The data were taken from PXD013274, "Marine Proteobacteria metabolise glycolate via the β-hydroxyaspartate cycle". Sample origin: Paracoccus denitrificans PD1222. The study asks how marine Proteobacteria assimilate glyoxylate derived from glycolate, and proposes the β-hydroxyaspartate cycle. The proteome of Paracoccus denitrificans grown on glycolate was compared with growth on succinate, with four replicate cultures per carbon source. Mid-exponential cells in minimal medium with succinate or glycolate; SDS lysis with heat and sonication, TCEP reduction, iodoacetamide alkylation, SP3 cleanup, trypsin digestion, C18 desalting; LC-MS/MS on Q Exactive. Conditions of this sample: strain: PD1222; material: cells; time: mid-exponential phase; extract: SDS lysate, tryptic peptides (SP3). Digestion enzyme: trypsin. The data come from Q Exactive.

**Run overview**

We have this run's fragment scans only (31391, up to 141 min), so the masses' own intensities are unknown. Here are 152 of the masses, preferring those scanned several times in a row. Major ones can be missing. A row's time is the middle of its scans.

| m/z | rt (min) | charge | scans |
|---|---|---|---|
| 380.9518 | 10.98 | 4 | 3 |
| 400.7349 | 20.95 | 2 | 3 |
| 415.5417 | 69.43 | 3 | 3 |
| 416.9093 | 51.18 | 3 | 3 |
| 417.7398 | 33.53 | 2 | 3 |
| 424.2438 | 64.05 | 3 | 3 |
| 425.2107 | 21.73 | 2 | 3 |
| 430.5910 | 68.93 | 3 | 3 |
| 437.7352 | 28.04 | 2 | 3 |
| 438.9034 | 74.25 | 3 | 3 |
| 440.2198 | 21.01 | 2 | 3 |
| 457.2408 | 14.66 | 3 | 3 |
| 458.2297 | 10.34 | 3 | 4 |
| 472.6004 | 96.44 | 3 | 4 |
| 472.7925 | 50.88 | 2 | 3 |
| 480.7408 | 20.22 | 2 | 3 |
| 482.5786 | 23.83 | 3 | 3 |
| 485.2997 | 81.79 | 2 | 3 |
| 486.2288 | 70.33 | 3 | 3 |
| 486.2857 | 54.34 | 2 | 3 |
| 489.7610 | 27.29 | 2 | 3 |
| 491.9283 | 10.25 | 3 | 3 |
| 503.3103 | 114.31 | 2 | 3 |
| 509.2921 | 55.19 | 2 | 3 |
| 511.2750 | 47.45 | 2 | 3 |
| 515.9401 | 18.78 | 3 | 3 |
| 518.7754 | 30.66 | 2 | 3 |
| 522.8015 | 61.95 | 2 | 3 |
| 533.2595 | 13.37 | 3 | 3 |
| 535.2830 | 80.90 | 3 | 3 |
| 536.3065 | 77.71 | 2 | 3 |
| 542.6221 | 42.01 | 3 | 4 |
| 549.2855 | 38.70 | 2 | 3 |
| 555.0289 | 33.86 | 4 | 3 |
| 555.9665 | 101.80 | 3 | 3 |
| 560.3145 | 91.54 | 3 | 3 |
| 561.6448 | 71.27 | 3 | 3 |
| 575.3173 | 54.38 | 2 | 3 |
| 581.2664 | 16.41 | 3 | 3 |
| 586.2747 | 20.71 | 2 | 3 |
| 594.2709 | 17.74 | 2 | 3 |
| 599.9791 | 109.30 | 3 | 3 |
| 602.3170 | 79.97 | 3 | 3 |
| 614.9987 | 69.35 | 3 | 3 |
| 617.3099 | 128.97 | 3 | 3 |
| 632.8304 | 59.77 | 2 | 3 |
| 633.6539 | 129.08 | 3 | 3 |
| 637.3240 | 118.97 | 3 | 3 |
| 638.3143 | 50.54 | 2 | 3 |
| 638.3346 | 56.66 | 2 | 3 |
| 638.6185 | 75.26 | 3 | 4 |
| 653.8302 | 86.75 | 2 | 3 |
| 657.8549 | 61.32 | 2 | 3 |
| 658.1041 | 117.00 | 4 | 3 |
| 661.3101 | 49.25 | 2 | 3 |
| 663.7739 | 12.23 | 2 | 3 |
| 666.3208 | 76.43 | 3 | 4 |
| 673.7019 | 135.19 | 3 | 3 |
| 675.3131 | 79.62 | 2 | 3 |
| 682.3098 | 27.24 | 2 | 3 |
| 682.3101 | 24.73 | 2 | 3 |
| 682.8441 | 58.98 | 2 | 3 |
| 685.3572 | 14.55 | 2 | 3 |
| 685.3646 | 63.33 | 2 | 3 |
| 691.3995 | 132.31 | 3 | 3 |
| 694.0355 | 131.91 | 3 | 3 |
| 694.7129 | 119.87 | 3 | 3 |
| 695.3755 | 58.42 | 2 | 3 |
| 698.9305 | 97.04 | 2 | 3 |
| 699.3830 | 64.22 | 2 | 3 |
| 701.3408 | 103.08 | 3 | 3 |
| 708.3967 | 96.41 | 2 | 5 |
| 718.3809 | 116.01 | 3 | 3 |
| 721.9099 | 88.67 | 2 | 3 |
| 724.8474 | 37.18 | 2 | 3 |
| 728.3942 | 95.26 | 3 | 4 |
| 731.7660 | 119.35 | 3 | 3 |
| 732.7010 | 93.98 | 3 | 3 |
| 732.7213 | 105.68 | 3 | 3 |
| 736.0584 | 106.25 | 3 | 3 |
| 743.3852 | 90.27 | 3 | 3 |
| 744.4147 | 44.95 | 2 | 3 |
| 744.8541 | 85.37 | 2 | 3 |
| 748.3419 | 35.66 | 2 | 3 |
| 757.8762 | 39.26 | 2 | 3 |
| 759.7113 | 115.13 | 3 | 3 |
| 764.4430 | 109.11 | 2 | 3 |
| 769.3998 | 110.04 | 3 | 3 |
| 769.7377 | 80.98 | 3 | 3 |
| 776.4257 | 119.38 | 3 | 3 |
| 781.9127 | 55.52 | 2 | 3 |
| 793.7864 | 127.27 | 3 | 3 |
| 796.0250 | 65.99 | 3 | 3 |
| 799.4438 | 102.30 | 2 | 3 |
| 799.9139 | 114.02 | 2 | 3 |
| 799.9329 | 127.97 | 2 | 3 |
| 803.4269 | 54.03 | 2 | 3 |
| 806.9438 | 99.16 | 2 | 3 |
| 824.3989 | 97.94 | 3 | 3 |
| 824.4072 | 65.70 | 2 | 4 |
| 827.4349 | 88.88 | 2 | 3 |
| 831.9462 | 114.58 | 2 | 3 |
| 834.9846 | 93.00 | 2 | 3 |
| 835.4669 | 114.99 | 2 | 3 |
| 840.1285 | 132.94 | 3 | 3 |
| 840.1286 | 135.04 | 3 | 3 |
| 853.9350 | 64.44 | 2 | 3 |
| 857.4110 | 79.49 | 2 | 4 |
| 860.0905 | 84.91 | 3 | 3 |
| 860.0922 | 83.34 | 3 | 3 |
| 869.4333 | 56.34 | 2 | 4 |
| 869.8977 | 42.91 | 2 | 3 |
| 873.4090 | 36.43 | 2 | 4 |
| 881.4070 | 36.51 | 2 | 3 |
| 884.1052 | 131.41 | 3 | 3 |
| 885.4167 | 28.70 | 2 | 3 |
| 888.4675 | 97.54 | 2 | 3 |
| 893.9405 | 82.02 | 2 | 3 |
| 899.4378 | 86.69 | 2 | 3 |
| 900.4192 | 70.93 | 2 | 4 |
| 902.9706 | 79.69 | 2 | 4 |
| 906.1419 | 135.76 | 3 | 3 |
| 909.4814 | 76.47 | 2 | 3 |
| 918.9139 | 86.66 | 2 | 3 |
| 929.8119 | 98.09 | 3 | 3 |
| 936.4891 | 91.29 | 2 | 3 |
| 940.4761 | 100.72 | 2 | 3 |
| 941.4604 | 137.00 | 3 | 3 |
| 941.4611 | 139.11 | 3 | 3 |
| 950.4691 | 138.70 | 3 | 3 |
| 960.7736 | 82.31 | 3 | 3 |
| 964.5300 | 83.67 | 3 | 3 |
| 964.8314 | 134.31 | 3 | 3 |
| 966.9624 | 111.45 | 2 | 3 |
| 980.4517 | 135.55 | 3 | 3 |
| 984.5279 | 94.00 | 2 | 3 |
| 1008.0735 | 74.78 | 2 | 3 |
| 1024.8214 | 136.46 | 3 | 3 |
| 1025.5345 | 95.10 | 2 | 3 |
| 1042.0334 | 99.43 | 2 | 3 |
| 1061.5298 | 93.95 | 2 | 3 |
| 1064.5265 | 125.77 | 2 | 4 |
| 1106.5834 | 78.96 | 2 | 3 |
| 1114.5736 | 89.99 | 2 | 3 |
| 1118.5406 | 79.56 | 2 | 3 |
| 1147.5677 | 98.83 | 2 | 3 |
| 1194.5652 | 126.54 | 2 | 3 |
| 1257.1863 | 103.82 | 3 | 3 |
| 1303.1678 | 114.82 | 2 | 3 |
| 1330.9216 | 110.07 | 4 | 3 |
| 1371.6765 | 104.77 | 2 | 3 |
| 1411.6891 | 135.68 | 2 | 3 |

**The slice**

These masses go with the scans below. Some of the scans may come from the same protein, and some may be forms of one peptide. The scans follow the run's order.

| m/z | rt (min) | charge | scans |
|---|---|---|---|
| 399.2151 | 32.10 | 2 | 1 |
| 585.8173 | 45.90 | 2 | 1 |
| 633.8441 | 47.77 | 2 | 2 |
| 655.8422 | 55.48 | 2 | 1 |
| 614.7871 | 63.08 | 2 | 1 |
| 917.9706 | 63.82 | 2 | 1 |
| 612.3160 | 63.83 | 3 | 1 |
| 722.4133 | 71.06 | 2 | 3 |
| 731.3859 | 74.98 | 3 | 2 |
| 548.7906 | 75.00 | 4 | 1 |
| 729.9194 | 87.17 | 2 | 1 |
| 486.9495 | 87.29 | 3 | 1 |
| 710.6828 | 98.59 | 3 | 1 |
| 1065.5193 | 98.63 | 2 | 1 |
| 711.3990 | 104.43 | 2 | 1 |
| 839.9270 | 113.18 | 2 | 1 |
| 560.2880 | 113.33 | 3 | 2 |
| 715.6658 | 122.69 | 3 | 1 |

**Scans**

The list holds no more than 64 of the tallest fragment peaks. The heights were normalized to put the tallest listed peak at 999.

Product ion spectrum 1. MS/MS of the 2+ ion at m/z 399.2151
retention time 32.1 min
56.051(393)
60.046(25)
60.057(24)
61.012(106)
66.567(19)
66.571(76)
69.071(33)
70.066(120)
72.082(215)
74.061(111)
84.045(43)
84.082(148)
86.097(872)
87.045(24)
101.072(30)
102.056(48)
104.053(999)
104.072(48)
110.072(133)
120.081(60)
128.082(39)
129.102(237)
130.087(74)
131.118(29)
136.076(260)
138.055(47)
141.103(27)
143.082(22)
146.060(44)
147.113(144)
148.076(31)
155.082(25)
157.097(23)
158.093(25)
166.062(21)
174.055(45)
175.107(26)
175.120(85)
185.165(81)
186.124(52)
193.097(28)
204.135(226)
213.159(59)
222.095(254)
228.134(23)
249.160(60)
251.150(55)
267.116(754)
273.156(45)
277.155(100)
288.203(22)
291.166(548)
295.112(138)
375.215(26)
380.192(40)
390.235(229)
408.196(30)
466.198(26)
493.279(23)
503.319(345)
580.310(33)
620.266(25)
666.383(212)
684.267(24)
Best match: MYLVSGK (confidence 99%)
Protein: L,D-TPase catalytic domain-containing protein (Pden_2578, A1B571)
Ions assigned:
imm. M	104.053
imm. L/I	86.097
a_2	267.116
y_3	291.166
y_5	503.319
imm. Y	136.076
y_1-18	129.102
y_4	390.235
y_2	204.135
imm. V	72.082
y_6	666.383
imm. K-17	84.082
y_1	147.113
b_2	295.112
int. YL	277.155
int. LV-28	185.165
y_1-17	130.087
int. YL-28	249.160
int. LV	213.159
y_2-18	186.124
y_3-18	273.156
b_3	408.196
imm. S	60.046

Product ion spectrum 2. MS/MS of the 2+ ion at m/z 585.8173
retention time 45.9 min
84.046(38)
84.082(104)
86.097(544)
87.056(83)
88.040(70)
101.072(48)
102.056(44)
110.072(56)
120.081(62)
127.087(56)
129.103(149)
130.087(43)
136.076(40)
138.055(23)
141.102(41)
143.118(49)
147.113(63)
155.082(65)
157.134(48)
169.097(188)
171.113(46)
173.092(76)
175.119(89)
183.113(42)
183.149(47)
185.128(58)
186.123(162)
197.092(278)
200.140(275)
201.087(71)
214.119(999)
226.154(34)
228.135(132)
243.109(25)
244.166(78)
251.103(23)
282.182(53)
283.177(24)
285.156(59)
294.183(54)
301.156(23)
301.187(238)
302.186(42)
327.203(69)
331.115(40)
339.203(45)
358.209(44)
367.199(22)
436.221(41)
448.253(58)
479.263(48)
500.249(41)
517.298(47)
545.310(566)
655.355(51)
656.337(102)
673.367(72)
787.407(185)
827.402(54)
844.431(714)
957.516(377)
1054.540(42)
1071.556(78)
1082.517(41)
Best match: VNLGNQPFGPK (confidence 99%)
Protein: L,D-TPase catalytic domain-containing protein (Pden_2578, A1B571)
Ions assigned:
b_2	214.119
y_8	844.431
y_5	545.310
imm. L/I	86.097
y_9	957.516
b_2-17	197.092
int. NL-28	200.140
y_3	301.187
y_7	787.407
a_2	186.123
y_1-18	129.103
int. NL	228.135
imm. K-17	84.082
y_6-17	656.337
imm. N	87.056
y_10	1071.556
y_2	244.166
y_6	673.367
b_3	327.203
int. GP	155.082
y_1	147.113
imm. F	120.081
int. NLG	285.156
y_4	448.253
int. GP-28	127.087
y_8-17	827.402
int. LG-28	143.118
y_9^2+	479.263
imm. Q	101.072
int. LG	171.113
y_1-17	130.087
y_10-17	1054.540
imm. Q-17	84.046
y_2-18	226.154
int. NQ	243.109
y_3-18	283.177
b_4-17	367.199

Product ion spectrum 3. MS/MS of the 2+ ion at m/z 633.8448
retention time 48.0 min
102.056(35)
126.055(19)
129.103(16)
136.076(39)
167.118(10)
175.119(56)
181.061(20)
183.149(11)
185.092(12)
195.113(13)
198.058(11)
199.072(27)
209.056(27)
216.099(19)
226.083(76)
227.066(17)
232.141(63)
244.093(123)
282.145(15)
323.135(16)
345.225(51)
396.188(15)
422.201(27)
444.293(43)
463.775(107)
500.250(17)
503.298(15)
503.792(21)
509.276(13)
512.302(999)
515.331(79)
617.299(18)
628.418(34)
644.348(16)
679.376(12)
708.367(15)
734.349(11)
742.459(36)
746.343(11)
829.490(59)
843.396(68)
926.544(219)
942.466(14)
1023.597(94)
Best match: ENPPSNLAVIGR (confidence 99%)
Protein: UTP--glucose-1-phosphate uridylyltransferase (Pden_2297, A1B4E4)
Ions assigned:
y_10^2+	512.302
y_9	926.544
b_2	244.093
y_9^2+	463.775
y_10	1023.597
y_5	515.331
b_2-18	226.083
y_2	232.141
y_8	829.490
y_1	175.119
y_3	345.225
y_4	444.293
y_7	742.459
a_1	102.056
y_6	628.418
y_10-17^2+	503.792
a_2	216.099
b_2-17	227.066
b_3-18	323.135
y_10-18^2+	503.298
int. NPPS	396.188
int. PPS	282.145
int. PPSNL	509.276
int. PP	195.113
int. PS	185.092
b_7-18	734.349
int. PP-28	167.118

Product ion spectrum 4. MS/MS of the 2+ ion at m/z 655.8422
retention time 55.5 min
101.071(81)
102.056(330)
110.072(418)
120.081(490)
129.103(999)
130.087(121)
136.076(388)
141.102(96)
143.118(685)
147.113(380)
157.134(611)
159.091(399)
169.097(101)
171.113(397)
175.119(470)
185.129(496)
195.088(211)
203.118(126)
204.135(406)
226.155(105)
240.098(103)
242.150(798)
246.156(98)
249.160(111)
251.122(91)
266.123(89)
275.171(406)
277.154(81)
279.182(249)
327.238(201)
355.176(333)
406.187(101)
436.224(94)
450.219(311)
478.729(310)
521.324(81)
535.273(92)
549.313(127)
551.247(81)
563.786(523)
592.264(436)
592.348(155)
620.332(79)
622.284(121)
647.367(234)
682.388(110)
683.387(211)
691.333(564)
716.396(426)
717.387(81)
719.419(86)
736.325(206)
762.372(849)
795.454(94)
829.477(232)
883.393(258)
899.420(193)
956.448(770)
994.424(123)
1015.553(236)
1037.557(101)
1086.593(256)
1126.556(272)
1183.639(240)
Best match: ALGLGHAVWC[+57.0215]AR (confidence 99%)
Protein: UTP--glucose-1-phosphate uridylyltransferase (Pden_2297, A1B4E4)
Ions assigned:
y_6	762.372
b_3	242.150
y_8	956.448
int. LG-28	143.118
a_2	157.134
y_5	691.333
y_10^2+	563.786
b_2	185.129
y_1	175.119
y_4	592.264
imm. H	110.072
imm. W	159.091
int. LG	171.113
y_7^2+	450.219
y_8^2+	478.729
y_10	1126.556
int. GH	195.088
y_7	899.420
b_6	549.313
y_3	406.187
y_2	246.156
y_9^2+	535.273
int. GHA	266.123
b_8	719.419
Apparently also in the isolation window: KPAWIAGALEAGK (2+, m/z 656.37): y_1 147.113, y_2 204.135, b_2 226.155, y_3 275.171, y_8 716.396, b_8 795.454, y_9 829.477, y_10 1015.553, y_11 1086.593, y_12 1183.639

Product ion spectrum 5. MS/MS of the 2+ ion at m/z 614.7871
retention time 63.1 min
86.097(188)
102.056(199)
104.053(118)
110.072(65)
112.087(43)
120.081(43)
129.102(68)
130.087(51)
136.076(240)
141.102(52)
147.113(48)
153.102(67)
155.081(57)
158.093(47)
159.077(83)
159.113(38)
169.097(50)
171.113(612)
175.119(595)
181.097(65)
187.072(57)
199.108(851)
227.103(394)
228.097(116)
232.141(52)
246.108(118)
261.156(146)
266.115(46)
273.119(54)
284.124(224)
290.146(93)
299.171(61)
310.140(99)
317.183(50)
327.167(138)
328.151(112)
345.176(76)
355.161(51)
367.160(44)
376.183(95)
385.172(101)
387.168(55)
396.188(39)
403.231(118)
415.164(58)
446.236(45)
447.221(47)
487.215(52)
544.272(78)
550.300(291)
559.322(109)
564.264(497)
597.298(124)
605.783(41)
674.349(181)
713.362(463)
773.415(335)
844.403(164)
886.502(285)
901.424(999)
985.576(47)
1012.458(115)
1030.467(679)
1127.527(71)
Best match: TPEGMYFIDR (confidence 99%)
Protein: L,D-TPase catalytic domain-containing protein (Pden_2578, A1B571)
Ions assigned:
y_7	901.424
b_2	199.108
y_8	1030.467
a_2	171.113
y_1	175.119
y_9^2+	564.264
y_5	713.362
int. PE	227.103
y_4	550.300
imm. Y	136.076
int. PEG	284.124
imm. E	102.056
imm. L/I	86.097
y_6	844.403
y_3	403.231
imm. M	104.053
y_8-18	1012.458
b_3	328.151
b_4	385.172
b_3-18	310.140
y_2	290.146
int. EG-28	159.077
y_9	1127.527
b_2-18	181.097
int. PEGM	415.164
int. EG	187.072
y_2-17	273.119
y_1-17	158.093
int. PEG-18	266.115
b_4-18	367.160
imm. R-17	112.087
imm. F	120.081
p-18^2+	605.783

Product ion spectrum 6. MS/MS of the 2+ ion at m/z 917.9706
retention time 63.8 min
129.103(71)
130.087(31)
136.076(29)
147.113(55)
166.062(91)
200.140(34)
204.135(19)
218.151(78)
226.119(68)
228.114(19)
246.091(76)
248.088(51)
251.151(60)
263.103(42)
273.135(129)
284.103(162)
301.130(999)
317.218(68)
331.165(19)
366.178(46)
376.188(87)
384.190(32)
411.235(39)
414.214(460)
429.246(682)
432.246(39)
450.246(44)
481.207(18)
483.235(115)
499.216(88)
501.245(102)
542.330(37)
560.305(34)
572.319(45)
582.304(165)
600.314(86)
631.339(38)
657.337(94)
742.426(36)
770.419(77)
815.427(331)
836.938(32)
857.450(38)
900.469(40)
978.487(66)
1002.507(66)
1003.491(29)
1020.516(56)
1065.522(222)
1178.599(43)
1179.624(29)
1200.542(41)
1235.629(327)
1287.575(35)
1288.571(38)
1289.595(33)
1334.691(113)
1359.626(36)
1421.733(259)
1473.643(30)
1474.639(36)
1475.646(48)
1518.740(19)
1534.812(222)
Best match: YHLSVGISYPSAQDVAK (confidence 99%)
Protein: L,D-TPase catalytic domain-containing protein (Pden_2578, A1B571)
Ions assigned:
b_2	301.130
b_3	414.214
y_8	815.427
y_12	1235.629
y_14	1421.733
y_15	1534.812
y_10	1065.522
b_5-18	582.304
a_2	273.135
b_4-18	483.235
y_13	1334.691
b_4	501.245
b_6	657.337
int. PSAQD	499.216
b_5	600.314
y_2	218.151
b_7	770.419
y_1-18	129.103
y_3	317.218
y_9	978.487
b_9-18	1002.507
int. HL	251.151
b_9	1020.516
y_1	147.113
a_5	572.319
y_11	1178.599
y_4	432.246
b_8	857.450
y_6	631.339
a_7	742.426
y_2-18	200.140
y_5	560.305
int. PSAQ	384.190
y_1-17	130.087
imm. Y	136.076

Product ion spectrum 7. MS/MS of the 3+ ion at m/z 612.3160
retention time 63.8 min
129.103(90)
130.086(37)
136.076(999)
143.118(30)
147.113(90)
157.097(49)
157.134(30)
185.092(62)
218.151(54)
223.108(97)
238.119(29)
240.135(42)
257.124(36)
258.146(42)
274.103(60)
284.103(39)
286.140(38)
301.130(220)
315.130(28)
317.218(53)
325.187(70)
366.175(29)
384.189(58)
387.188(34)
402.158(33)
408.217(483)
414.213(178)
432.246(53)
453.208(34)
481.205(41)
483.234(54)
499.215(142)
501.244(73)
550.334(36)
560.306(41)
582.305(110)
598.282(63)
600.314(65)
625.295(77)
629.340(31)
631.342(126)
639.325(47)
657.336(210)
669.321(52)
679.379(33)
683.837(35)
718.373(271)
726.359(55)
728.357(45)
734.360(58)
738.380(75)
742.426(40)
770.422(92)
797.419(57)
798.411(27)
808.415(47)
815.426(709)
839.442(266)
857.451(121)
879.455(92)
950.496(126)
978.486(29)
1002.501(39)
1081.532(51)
Same neutral mass as scan 6, in a different charge state and at about the same time. Recurring here: that scan's y_1, y_2, y_3, y_4, y_5, y_6, y_8 and y_9.
Best match: YHLSVGISYPSAQDVAK (confidence 99%)
Protein: L,D-TPase catalytic domain-containing protein (Pden_2578, A1B571)
Ions assigned:
imm. Y	136.076
y_8	815.426
y_8^2+	408.217
y_7	718.373
b_8-18	839.442
b_2	301.130
b_6	657.336
b_3	414.213
int. PSAQD	499.215
y_6	631.342
b_8	857.451
b_5-18	582.305
b_7	770.422
y_1	147.113
y_1-18	129.103
b_4	501.244
b_5	600.314
int. PSAQDV	598.282
int. PS	185.092
int. PSAQ	384.189
y_8-18	797.419
y_2	218.151
b_4-18	483.234
y_4	432.246
y_3	317.218
int. VG	157.097
b_6-18	639.325
int. GIS	258.146
int. GIS-18	240.135
y_5	560.306
a_7	742.426
b_9-18	1002.501
int. DVA	286.140
y_1-17	130.086
a_6	629.340
y_9	978.486
int. AQD	315.130
Apparently also in the isolation window: QGAITGDLMAAEEFKQK (3+, m/z 612.98): b_3 257.124, y_4 550.334, y_5 679.379, y_6 808.415, y_7 879.455, y_8 950.496, y_9 1081.532

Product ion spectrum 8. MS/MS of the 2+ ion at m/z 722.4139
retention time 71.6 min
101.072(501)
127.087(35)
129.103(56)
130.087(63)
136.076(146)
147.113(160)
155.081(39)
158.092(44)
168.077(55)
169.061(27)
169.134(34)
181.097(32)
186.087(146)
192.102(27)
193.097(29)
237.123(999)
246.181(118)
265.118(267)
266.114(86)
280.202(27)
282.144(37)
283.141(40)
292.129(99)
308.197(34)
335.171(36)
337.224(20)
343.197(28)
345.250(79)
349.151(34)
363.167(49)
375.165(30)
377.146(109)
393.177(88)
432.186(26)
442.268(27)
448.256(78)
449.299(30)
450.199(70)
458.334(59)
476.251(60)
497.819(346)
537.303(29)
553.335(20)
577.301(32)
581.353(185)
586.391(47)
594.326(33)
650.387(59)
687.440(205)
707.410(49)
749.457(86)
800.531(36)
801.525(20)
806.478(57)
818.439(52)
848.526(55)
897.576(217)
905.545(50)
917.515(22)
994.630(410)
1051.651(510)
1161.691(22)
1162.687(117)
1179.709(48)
Best match: TYQGPPITQIVVK (confidence 99%)
Protein: L,D-TPase catalytic domain-containing protein (Pden_2578, A1B571)
Ions assigned:
a_2	237.123
y_10	1051.651
imm. Q	101.072
y_9	994.630
y_9^2+	497.819
b_2	265.118
y_8	897.576
y_6	687.440
y_11-18^2+	581.353
y_1	147.113
int. QG	186.087
imm. Y	136.076
y_2	246.181
y_11-17	1162.687
int. YQ	292.129
b_3	393.177
y_3	345.250
b_4	450.199
y_1-17	130.087
int. PPITQI	650.387
y_4	458.334
y_1-18	129.103
y_11	1179.709
y_5	586.391
int. QG-28	158.092
int. QGP	283.141
int. GP	155.081
y_7	800.531
int. GP-28	127.087
int. PPI	308.197
int. YQG	349.151
b_3-18	375.165
int. PPITQ	537.303
int. ITQ	343.197
int. TQIV	442.268
b_4-18	432.186
y_11-18	1161.691
int. PITQI	553.335

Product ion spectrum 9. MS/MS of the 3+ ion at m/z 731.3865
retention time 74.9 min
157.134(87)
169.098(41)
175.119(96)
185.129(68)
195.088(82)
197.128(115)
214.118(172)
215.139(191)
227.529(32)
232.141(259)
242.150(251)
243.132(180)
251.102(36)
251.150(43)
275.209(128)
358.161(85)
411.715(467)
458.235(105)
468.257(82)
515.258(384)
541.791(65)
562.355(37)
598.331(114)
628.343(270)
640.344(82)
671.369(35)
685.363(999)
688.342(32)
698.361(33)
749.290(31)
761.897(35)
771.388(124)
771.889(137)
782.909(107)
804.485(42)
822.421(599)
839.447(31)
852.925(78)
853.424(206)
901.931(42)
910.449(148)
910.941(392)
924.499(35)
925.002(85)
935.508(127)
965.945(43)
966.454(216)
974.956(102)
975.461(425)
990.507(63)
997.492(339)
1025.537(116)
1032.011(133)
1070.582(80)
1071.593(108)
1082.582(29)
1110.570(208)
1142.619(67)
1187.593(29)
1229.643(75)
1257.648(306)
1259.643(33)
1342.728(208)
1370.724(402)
Best match: AAAMGLRPGGDIFIHGLGPEGR (confidence 99%)
Protein: L,D-TPase catalytic domain-containing protein (Pden_2578, A1B571)
Ions assigned:
y_7	685.363
y_8	822.421
y_8^2+	411.715
b_14	1370.724
b_6	515.258
b_11	997.492
b_13	1257.648
y_6	628.343
y_2	232.141
b_12	1110.570
a_14	1342.728
b_3	214.118
y_9	935.508
y_20^2+	1025.537
y_11^2+	598.331
b_16^2+	782.909
y_4	458.235
y_1	175.119
y_9^2+	468.257
int. HG	195.088
a_13	1229.643
y_10^2+	541.791
int. IH	251.150
y_18^2+	924.499
b_7	671.369
b_17^2+	839.447
y_10	1082.582
Apparently also in the isolation window: GALEDYFDHAHELESSLKK (3+, m/z 730.36): b_3 242.150, y_2 275.209, y_5 562.355, y_7 804.485, y_9 1070.582

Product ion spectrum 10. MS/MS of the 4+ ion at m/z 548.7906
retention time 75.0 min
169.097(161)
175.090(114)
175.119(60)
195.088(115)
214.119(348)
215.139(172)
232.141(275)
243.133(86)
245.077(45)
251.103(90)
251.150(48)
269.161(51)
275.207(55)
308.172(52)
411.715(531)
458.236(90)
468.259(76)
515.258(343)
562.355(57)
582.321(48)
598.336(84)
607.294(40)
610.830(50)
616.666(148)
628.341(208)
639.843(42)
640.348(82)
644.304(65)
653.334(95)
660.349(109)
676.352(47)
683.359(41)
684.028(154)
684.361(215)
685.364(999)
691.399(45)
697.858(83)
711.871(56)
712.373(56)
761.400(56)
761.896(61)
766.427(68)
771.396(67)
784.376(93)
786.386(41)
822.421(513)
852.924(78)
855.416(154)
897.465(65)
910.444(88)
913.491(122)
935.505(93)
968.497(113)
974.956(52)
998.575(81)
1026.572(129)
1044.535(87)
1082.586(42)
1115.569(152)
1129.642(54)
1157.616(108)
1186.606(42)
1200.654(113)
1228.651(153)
The same neutral mass as scan 9, in a different charge state and at about the same time. The peaks in common include that scan's y_6, y_7, y_8, y_8^2+, y_9, y_9^2+, y_10 and y_11^2+.
Best match: AAAMGLRPGGDIFIHGLGPEGR (confidence 99%)
Protein: L,D-TPase catalytic domain-containing protein (Pden_2578, A1B571)
Ions assigned:
y_7	685.364
y_8^2+	411.715
y_8	822.421
b_3	214.119
y_2	232.141
y_13^2+	684.361
y_6	628.341
y_20^3+	684.028
y_18^3+	616.666
int. HG	195.088
y_19^3+	660.349
y_9	935.505
y_4	458.236
y_11^2+	598.336
y_9^2+	468.259
y_15^2+ isotope	761.896
y_1	175.119
y_15^2+	761.400
int. IHG	308.172
int. IH	251.150
y_10	1082.586

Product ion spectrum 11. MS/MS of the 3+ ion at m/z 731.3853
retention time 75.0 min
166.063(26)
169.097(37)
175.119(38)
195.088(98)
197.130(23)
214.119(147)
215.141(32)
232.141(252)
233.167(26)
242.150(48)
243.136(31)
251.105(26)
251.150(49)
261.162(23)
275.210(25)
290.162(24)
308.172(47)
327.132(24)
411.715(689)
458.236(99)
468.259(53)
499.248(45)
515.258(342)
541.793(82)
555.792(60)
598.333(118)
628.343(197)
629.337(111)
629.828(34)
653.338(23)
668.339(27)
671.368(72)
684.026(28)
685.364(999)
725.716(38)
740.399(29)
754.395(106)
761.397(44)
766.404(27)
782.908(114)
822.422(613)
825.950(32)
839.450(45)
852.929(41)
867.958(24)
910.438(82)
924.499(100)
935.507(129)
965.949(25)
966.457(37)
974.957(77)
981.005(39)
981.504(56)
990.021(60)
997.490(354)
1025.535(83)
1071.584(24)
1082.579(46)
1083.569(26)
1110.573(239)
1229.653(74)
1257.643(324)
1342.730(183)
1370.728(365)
The same neutral mass as scan 10, in a different charge state and at about the same time. The peaks in common include that scan's y_8, y_8^2+, y_9, y_9^2+, y_10, y_11^2+, y_15^2+ and y_20^3+.
Best match: AAAMGLRPGGDIFIHGLGPEGR (confidence 99%)
Protein: L,D-TPase catalytic domain-containing protein (Pden_2578, A1B571)
Ions assigned:
y_7	685.364
y_8^2+	411.715
y_8	822.422
b_14	1370.728
b_11	997.490
b_13	1257.643
y_2	232.141
b_12	1110.573
y_6	628.343
a_14	1342.730
b_3	214.119
y_9	935.507
y_11^2+	598.333
b_16^2+	782.908
b_15^2+	754.395
y_18^2+	924.499
y_4	458.236
int. HG	195.088
y_20^2+	1025.535
y_10^2+	541.793
a_13	1229.653
b_7	671.368
b_12^2+	555.792
y_19^2+	990.021
y_19-17^2+	981.504
y_9^2+	468.259
int. IH	251.150
int. IHG	308.172
y_10	1082.579
b_11^2+	499.248
b_17^2+	839.450
y_15^2+	761.397
b_20^2+	981.005
p-17^3+	725.716
y_1	175.119
y_20^3+	684.026
y_7-17	668.339
int. IF-28	233.167
int. PGGD	327.132
b_18^2+	867.958
int. IF	261.162

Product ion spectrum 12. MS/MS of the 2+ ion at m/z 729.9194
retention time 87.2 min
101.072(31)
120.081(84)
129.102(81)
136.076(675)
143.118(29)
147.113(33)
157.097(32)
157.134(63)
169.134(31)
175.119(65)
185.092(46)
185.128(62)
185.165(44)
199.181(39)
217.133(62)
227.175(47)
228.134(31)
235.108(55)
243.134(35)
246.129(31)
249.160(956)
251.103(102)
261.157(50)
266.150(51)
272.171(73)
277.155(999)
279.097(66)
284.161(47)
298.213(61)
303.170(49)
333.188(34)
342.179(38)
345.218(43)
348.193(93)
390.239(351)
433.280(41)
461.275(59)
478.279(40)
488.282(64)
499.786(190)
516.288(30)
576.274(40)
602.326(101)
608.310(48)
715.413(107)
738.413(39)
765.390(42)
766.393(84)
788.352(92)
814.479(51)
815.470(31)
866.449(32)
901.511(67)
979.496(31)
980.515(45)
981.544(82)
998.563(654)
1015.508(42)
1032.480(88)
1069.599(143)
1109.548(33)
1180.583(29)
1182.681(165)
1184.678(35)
Best match: YILAPSVLNNLNK (confidence 99%)
Protein: UTP--glucose-1-phosphate uridylyltransferase (Pden_2297, A1B4E4)
Ions assigned:
b_2	277.155
a_2	249.160
imm. Y	136.076
y_9	998.563
b_3	390.239
y_9^2+	499.786
y_11	1182.681
y_10	1069.599
y_6	715.413
y_5	602.326
y_9-17	981.544
y_1-18	129.102
y_8	901.511
y_4	488.282
int. LA-28	157.134
int. LA	185.128
int. ILA	298.213
b_4	461.275
y_7	814.479
int. PSV-18	266.150
y_2	261.157
int. IL	227.175
int. PSV	284.161
int. PS	185.092
a_4	433.280
int. IL-28	199.181
int. LNN	342.179
y_1	147.113
int. PS-28	157.097
int. LN	228.134

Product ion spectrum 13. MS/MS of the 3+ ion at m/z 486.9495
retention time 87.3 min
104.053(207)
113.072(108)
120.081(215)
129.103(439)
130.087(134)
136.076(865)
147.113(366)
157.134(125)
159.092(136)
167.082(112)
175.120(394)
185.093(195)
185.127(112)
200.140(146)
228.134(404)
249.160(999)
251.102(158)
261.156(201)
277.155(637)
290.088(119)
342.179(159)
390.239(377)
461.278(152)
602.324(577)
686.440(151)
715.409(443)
The same neutral mass as scan 12, in a different charge state and at about the same time. Shared peaks include scan 12's b_2, b_3, b_4, y_1, y_2, y_5 and y_6.
Best match: YILAPSVLNNLNK (confidence 99%)
Protein: UTP--glucose-1-phosphate uridylyltransferase (Pden_2297, A1B4E4)
Ions assigned:
a_2	249.160
imm. Y	136.076
b_2	277.155
y_5	602.324
y_6	715.409
y_1-18	129.103
int. LN	228.134
b_3	390.239
y_1	147.113
y_2	261.156
int. PS	185.093
int. LNN	342.179
b_4	461.278
int. LN-28	200.140
y_1-17	130.087
int. LA-28	157.134
int. PS-18	167.082
int. LA	185.127

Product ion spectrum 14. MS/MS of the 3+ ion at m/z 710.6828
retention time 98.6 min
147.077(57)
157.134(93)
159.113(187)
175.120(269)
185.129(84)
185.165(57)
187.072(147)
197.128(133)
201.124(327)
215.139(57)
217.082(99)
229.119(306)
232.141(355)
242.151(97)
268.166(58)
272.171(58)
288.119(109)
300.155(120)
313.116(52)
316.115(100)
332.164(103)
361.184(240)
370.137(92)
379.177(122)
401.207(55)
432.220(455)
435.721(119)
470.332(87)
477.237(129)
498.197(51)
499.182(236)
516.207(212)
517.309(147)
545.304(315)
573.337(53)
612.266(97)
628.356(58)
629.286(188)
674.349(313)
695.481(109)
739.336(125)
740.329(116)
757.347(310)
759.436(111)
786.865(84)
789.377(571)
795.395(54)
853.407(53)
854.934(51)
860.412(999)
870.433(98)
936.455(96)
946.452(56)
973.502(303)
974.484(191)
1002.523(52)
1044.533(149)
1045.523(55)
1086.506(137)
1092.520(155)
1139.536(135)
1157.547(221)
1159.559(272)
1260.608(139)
Best match: QGSGGEIQLTDAIADEIAEGR (confidence 99%)
Protein: UTP--glucose-1-phosphate uridylyltransferase (Pden_2297, A1B4E4)
Ions assigned:
y_8	860.412
y_7	789.377
y_4	432.220
y_2	232.141
y_5	545.304
y_6	674.349
b_8	757.347
y_9	973.502
y_11	1159.559
y_1	175.120
y_3	361.184
b_6-17	499.182
b_12	1157.547
b_6	516.207
b_7	629.286
y_10	1044.533
int. GE	187.072
y_12	1260.608
b_11	1086.506
b_12-18	1139.536
int. LT-18	197.128
b_8-18	739.336
int. GEI	300.155
b_8-17	740.329
int. TDA	288.119
int. ADE	316.115
int. TD	217.082
b_9	870.433
b_7-17	612.266
int. IQ	242.151
int. AI-28	157.134
b_5-17	370.137
int. AI	185.129
int. LT	215.139
int. LTDA	401.207
b_9-17	853.407
b_4-17	313.116
b_6-18	498.197

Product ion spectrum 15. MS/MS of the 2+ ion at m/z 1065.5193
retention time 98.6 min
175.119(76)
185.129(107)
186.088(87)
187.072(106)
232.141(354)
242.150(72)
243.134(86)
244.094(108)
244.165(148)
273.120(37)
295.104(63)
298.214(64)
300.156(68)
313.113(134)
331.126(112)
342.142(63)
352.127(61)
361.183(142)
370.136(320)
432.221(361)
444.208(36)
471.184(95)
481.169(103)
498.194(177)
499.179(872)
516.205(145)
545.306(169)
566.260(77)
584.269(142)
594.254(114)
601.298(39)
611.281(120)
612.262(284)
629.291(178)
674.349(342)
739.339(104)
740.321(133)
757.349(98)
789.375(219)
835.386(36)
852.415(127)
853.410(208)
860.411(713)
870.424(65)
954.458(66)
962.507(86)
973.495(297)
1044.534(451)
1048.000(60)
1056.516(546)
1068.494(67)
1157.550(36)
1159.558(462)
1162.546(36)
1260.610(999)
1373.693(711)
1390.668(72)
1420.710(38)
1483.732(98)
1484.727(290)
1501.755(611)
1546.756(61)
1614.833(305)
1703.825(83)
Same neutral mass as scan 14, in a different charge state and at about the same time. Shared peaks include scan 14's y_5, y_6, y_7, y_8, y_9, y_10, y_11 and y_12.
Best match: QGSGGEIQLTDAIADEIAEGR (confidence 99%)
Protein: UTP--glucose-1-phosphate uridylyltransferase (Pden_2297, A1B4E4)
Ions assigned:
y_12	1260.610
b_6-17	499.179
y_8	860.411
y_13	1373.693
y_14	1501.755
p-18^2+	1056.516
y_11	1159.558
y_10	1044.534
y_4	432.221
y_2	232.141
y_6	674.349
b_5-17	370.136
y_15	1614.833
y_9	973.495
y_14-17	1484.727
b_7-17	612.262
y_7	789.375
b_9-17	853.410
b_7	629.291
b_6-18	498.194
y_5	545.306
b_6	516.205
y_3	361.183
b_4-17	313.113
b_8-17	740.321
b_9-18	852.415
b_7-18	611.281
int. SGGE	331.126
int. GGE	244.094
int. AI	185.129
int. GE	187.072
b_8-18	739.339
y_14-18	1483.732
b_8	757.349
b_2	186.088
int. EI	243.134
y_1	175.119
int. IQ	242.150
int. GEI	300.156
b_11-18	1068.494
b_10-17	954.458
a_7	601.298
b_3	273.120
b_12	1157.550

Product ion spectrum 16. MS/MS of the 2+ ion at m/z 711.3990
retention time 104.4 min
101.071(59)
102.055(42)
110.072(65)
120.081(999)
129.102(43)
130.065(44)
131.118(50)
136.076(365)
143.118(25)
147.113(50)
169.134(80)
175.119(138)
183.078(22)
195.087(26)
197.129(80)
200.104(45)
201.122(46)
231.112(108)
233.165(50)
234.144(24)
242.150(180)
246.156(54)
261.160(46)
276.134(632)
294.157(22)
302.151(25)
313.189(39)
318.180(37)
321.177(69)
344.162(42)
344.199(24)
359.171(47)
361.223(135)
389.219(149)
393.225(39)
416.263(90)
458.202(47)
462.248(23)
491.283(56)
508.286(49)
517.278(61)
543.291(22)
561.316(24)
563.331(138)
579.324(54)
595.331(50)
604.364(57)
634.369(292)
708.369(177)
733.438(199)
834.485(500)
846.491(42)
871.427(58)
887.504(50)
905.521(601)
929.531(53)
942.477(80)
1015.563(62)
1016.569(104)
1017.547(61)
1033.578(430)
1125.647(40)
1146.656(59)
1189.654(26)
Best match: AGFLQATVAFGLAR (confidence 99%)
Protein: UTP--glucose-1-phosphate uridylyltransferase (Pden_2297, A1B4E4)
Ions assigned:
imm. F	120.081
b_3	276.134
y_9	905.521
y_8	834.485
y_10	1033.578
y_6	634.369
y_7	733.438
int. LQ	242.150
b_4	389.219
y_5	563.331
y_1	175.119
a_4	361.223
y_4	416.263
y_10-18	1015.563
b_5	517.278
a_2	101.071
y_11	1146.656
y_2	246.156
y_9-18	887.504
int. FL-28	233.165
y_10-18^2+	508.286
int. TV	201.122
int. FL	261.160
int. QA	200.104
int. LQA	313.189
int. GFL	318.180

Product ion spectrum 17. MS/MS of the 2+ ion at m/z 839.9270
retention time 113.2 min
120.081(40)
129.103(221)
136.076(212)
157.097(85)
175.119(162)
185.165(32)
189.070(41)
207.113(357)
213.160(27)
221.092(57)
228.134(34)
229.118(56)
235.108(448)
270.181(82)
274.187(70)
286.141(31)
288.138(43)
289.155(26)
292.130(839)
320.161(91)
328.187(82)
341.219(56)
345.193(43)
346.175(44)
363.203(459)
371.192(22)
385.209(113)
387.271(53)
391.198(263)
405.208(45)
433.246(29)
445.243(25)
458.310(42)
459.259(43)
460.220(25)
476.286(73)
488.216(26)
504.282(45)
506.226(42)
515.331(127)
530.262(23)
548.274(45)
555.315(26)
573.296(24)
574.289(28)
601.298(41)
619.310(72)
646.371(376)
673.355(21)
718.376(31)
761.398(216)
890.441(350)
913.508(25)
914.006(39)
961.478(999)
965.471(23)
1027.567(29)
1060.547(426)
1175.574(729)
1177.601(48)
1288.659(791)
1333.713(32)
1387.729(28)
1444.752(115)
Best match: AYGVLDVAEDMGAIVR (confidence 99%)
Protein: UTP--glucose-1-phosphate uridylyltransferase (Pden_2297, A1B4E4)
Ions assigned:
y_9	961.478
b_3	292.130
y_12	1288.659
y_11	1175.574
a_4	363.203
b_2	235.108
y_10	1060.547
y_6	646.371
a_2	207.113
y_8	890.441
b_4	391.198
int. GV-28	129.103
y_7	761.398
imm. Y	136.076
y_1	175.119
y_5	515.331
y_14	1444.752
int. GVLD	385.209
int. YGV	320.161
int. GV	157.097
int. GVL	270.181
int. VLD	328.187
a_5	476.286
b_6	619.310
y_2	274.187
int. YG	221.092
int. LD	229.118
int. GAIV	341.219
y_3	387.271
b_5	504.282
y_4	458.310
b_6-18	601.298
int. MG	189.070
int. VL-28	185.165
int. DVA	286.141
b_7	718.376
int. YGVL	433.246
y_13	1387.729
int. VL	213.160

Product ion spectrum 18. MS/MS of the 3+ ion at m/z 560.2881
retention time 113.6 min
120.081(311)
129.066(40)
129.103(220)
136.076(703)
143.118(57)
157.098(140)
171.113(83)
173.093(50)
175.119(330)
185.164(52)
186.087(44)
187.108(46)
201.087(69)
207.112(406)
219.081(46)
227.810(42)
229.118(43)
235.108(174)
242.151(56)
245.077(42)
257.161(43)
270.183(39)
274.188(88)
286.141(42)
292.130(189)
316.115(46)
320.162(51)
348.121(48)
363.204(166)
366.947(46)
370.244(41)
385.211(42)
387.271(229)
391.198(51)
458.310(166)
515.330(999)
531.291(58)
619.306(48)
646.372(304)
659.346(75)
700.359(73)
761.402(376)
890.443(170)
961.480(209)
Same neutral mass as scan 17, at another charge and at about the same time. Recurring here: that scan's y_2, y_3, y_4, y_5, y_6, y_7, y_8 and y_9.
Best match: AYGVLDVAEDMGAIVR (confidence 99%)
Protein: UTP--glucose-1-phosphate uridylyltransferase (Pden_2297, A1B4E4)
Ions assigned:
y_5	515.330
imm. Y	136.076
a_2	207.112
y_7	761.402
y_1	175.119
y_6	646.372
y_3	387.271
int. GV-28	129.103
y_9	961.480
b_3	292.130
b_2	235.108
y_8	890.443
y_4	458.310
a_4	363.204
int. GV	157.098
y_2	274.188
int. VA	171.113
int. AE	201.087
int. VA-28	143.118
int. GAI	242.151
b_4	391.198
int. YGV	320.162
int. AE-28	173.093
b_6	619.306
int. AED	316.115
y_2-17	257.161
int. LD	229.118
int. ED	245.077
int. GVLD	385.211
int. DVA	286.141
y_3-17	370.244
int. GA	129.066
int. GVL	270.183

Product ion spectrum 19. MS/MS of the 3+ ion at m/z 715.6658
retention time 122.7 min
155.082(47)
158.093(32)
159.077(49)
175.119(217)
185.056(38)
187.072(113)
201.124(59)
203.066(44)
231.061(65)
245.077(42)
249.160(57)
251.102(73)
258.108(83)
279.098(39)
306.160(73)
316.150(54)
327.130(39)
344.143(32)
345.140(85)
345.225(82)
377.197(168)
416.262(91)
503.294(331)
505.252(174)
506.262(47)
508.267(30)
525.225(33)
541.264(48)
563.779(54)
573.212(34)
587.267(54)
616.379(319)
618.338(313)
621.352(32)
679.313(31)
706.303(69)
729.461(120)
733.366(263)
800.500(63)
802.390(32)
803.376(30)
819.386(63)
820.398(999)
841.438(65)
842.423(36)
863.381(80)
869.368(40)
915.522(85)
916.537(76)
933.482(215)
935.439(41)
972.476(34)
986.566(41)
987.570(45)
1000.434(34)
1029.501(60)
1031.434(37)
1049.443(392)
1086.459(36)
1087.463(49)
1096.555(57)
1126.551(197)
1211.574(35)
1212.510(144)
Best match: DDLKDEFADYLSDLQAMR (confidence 99%)
Protein: UTP--glucose-1-phosphate uridylyltransferase (Pden_2297, A1B4E4)
Ions assigned:
y_7	820.398
b_9	1049.443
y_5	618.338
y_6	733.366
y_1	175.119
y_8	933.482
y_4	505.252
y_3	377.197
b_10	1212.510
b_7	863.381
y_2	306.160
int. DY-28	251.102
b_2	231.061
int. LS	201.124
y_9	1096.555
b_5	587.267
a_3	316.150
a_2	203.066
int. DE	245.077
int. DY	279.098
b_9-18	1031.434
y_10	1211.574
b_9^2+	525.225
y_7-18	802.390
b_3	344.143
y_1-17	158.093
y_7-17	803.376
Apparently also in the isolation window: ADASPVTEADEAADALISAGLR (3+, m/z 715.02): b_2 187.072, b_3 258.108, b_4 345.140, y_3 345.225, y_4 416.262, y_5 503.294, b_6 541.264, y_6 616.379, y_7 729.461, y_8 800.500, y_9 915.522, y_10 986.566, b_11 1086.459

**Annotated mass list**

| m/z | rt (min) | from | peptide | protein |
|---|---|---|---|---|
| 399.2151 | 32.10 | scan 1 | MYLVSGK | L,D-TPase catalytic domain-containing protein (A1B571) |
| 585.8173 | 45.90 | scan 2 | VNLGNQPFGPK | L,D-TPase catalytic domain-containing protein (A1B571) |
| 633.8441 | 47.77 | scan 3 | ENPPSNLAVIGR | UTP--glucose-1-phosphate uridylyltransferase (A1B4E4) |
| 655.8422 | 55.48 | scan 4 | ALGLGHAVWC[+57.0215]AR | UTP--glucose-1-phosphate uridylyltransferase (A1B4E4) |
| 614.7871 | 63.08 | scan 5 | TPEGMYFIDR | L,D-TPase catalytic domain-containing protein (A1B571) |
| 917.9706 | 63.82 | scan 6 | YHLSVGISYPSAQDVAK | L,D-TPase catalytic domain-containing protein (A1B571) |
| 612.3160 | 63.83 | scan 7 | YHLSVGISYPSAQDVAK | L,D-TPase catalytic domain-containing protein (A1B571) |
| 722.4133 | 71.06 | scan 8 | TYQGPPITQIVVK | L,D-TPase catalytic domain-containing protein (A1B571) |
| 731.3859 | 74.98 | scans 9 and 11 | AAAMGLRPGGDIFIHGLGPEGR | L,D-TPase catalytic domain-containing protein (A1B571) |
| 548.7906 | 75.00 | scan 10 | AAAMGLRPGGDIFIHGLGPEGR | L,D-TPase catalytic domain-containing protein (A1B571) |
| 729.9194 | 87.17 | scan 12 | YILAPSVLNNLNK | UTP--glucose-1-phosphate uridylyltransferase (A1B4E4) |
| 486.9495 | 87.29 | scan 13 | YILAPSVLNNLNK | UTP--glucose-1-phosphate uridylyltransferase (A1B4E4) |
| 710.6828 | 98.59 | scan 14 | QGSGGEIQLTDAIADEIAEGR | UTP--glucose-1-phosphate uridylyltransferase (A1B4E4) |
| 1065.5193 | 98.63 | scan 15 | QGSGGEIQLTDAIADEIAEGR | UTP--glucose-1-phosphate uridylyltransferase (A1B4E4) |
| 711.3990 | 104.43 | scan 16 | AGFLQATVAFGLAR | UTP--glucose-1-phosphate uridylyltransferase (A1B4E4) |
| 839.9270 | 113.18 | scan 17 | AYGVLDVAEDMGAIVR | UTP--glucose-1-phosphate uridylyltransferase (A1B4E4) |
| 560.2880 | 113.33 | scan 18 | AYGVLDVAEDMGAIVR | UTP--glucose-1-phosphate uridylyltransferase (A1B4E4) |
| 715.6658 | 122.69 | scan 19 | DDLKDEFADYLSDLQAMR | UTP--glucose-1-phosphate uridylyltransferase (A1B4E4) |

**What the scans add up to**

- Scans 1, 2, 5, 6, 7, 8, 9, 10 and 11: 6 peptides of L,D-TPase catalytic domain-containing protein (Pden_2578, A1B571). These scans cover residues 31-43, 49-55, 63-73, 81-90 and 97-135 of its 171 residues.
- Scans 3, 4, 12, 13, 14, 15, 16, 17, 18 and 19: 7 peptides of UTP--glucose-1-phosphate uridylyltransferase (Pden_2297, A1B4E4). These scans cover residues 109-120, 171-186, 196-220, 223-243 and 261-292 of its 296 residues.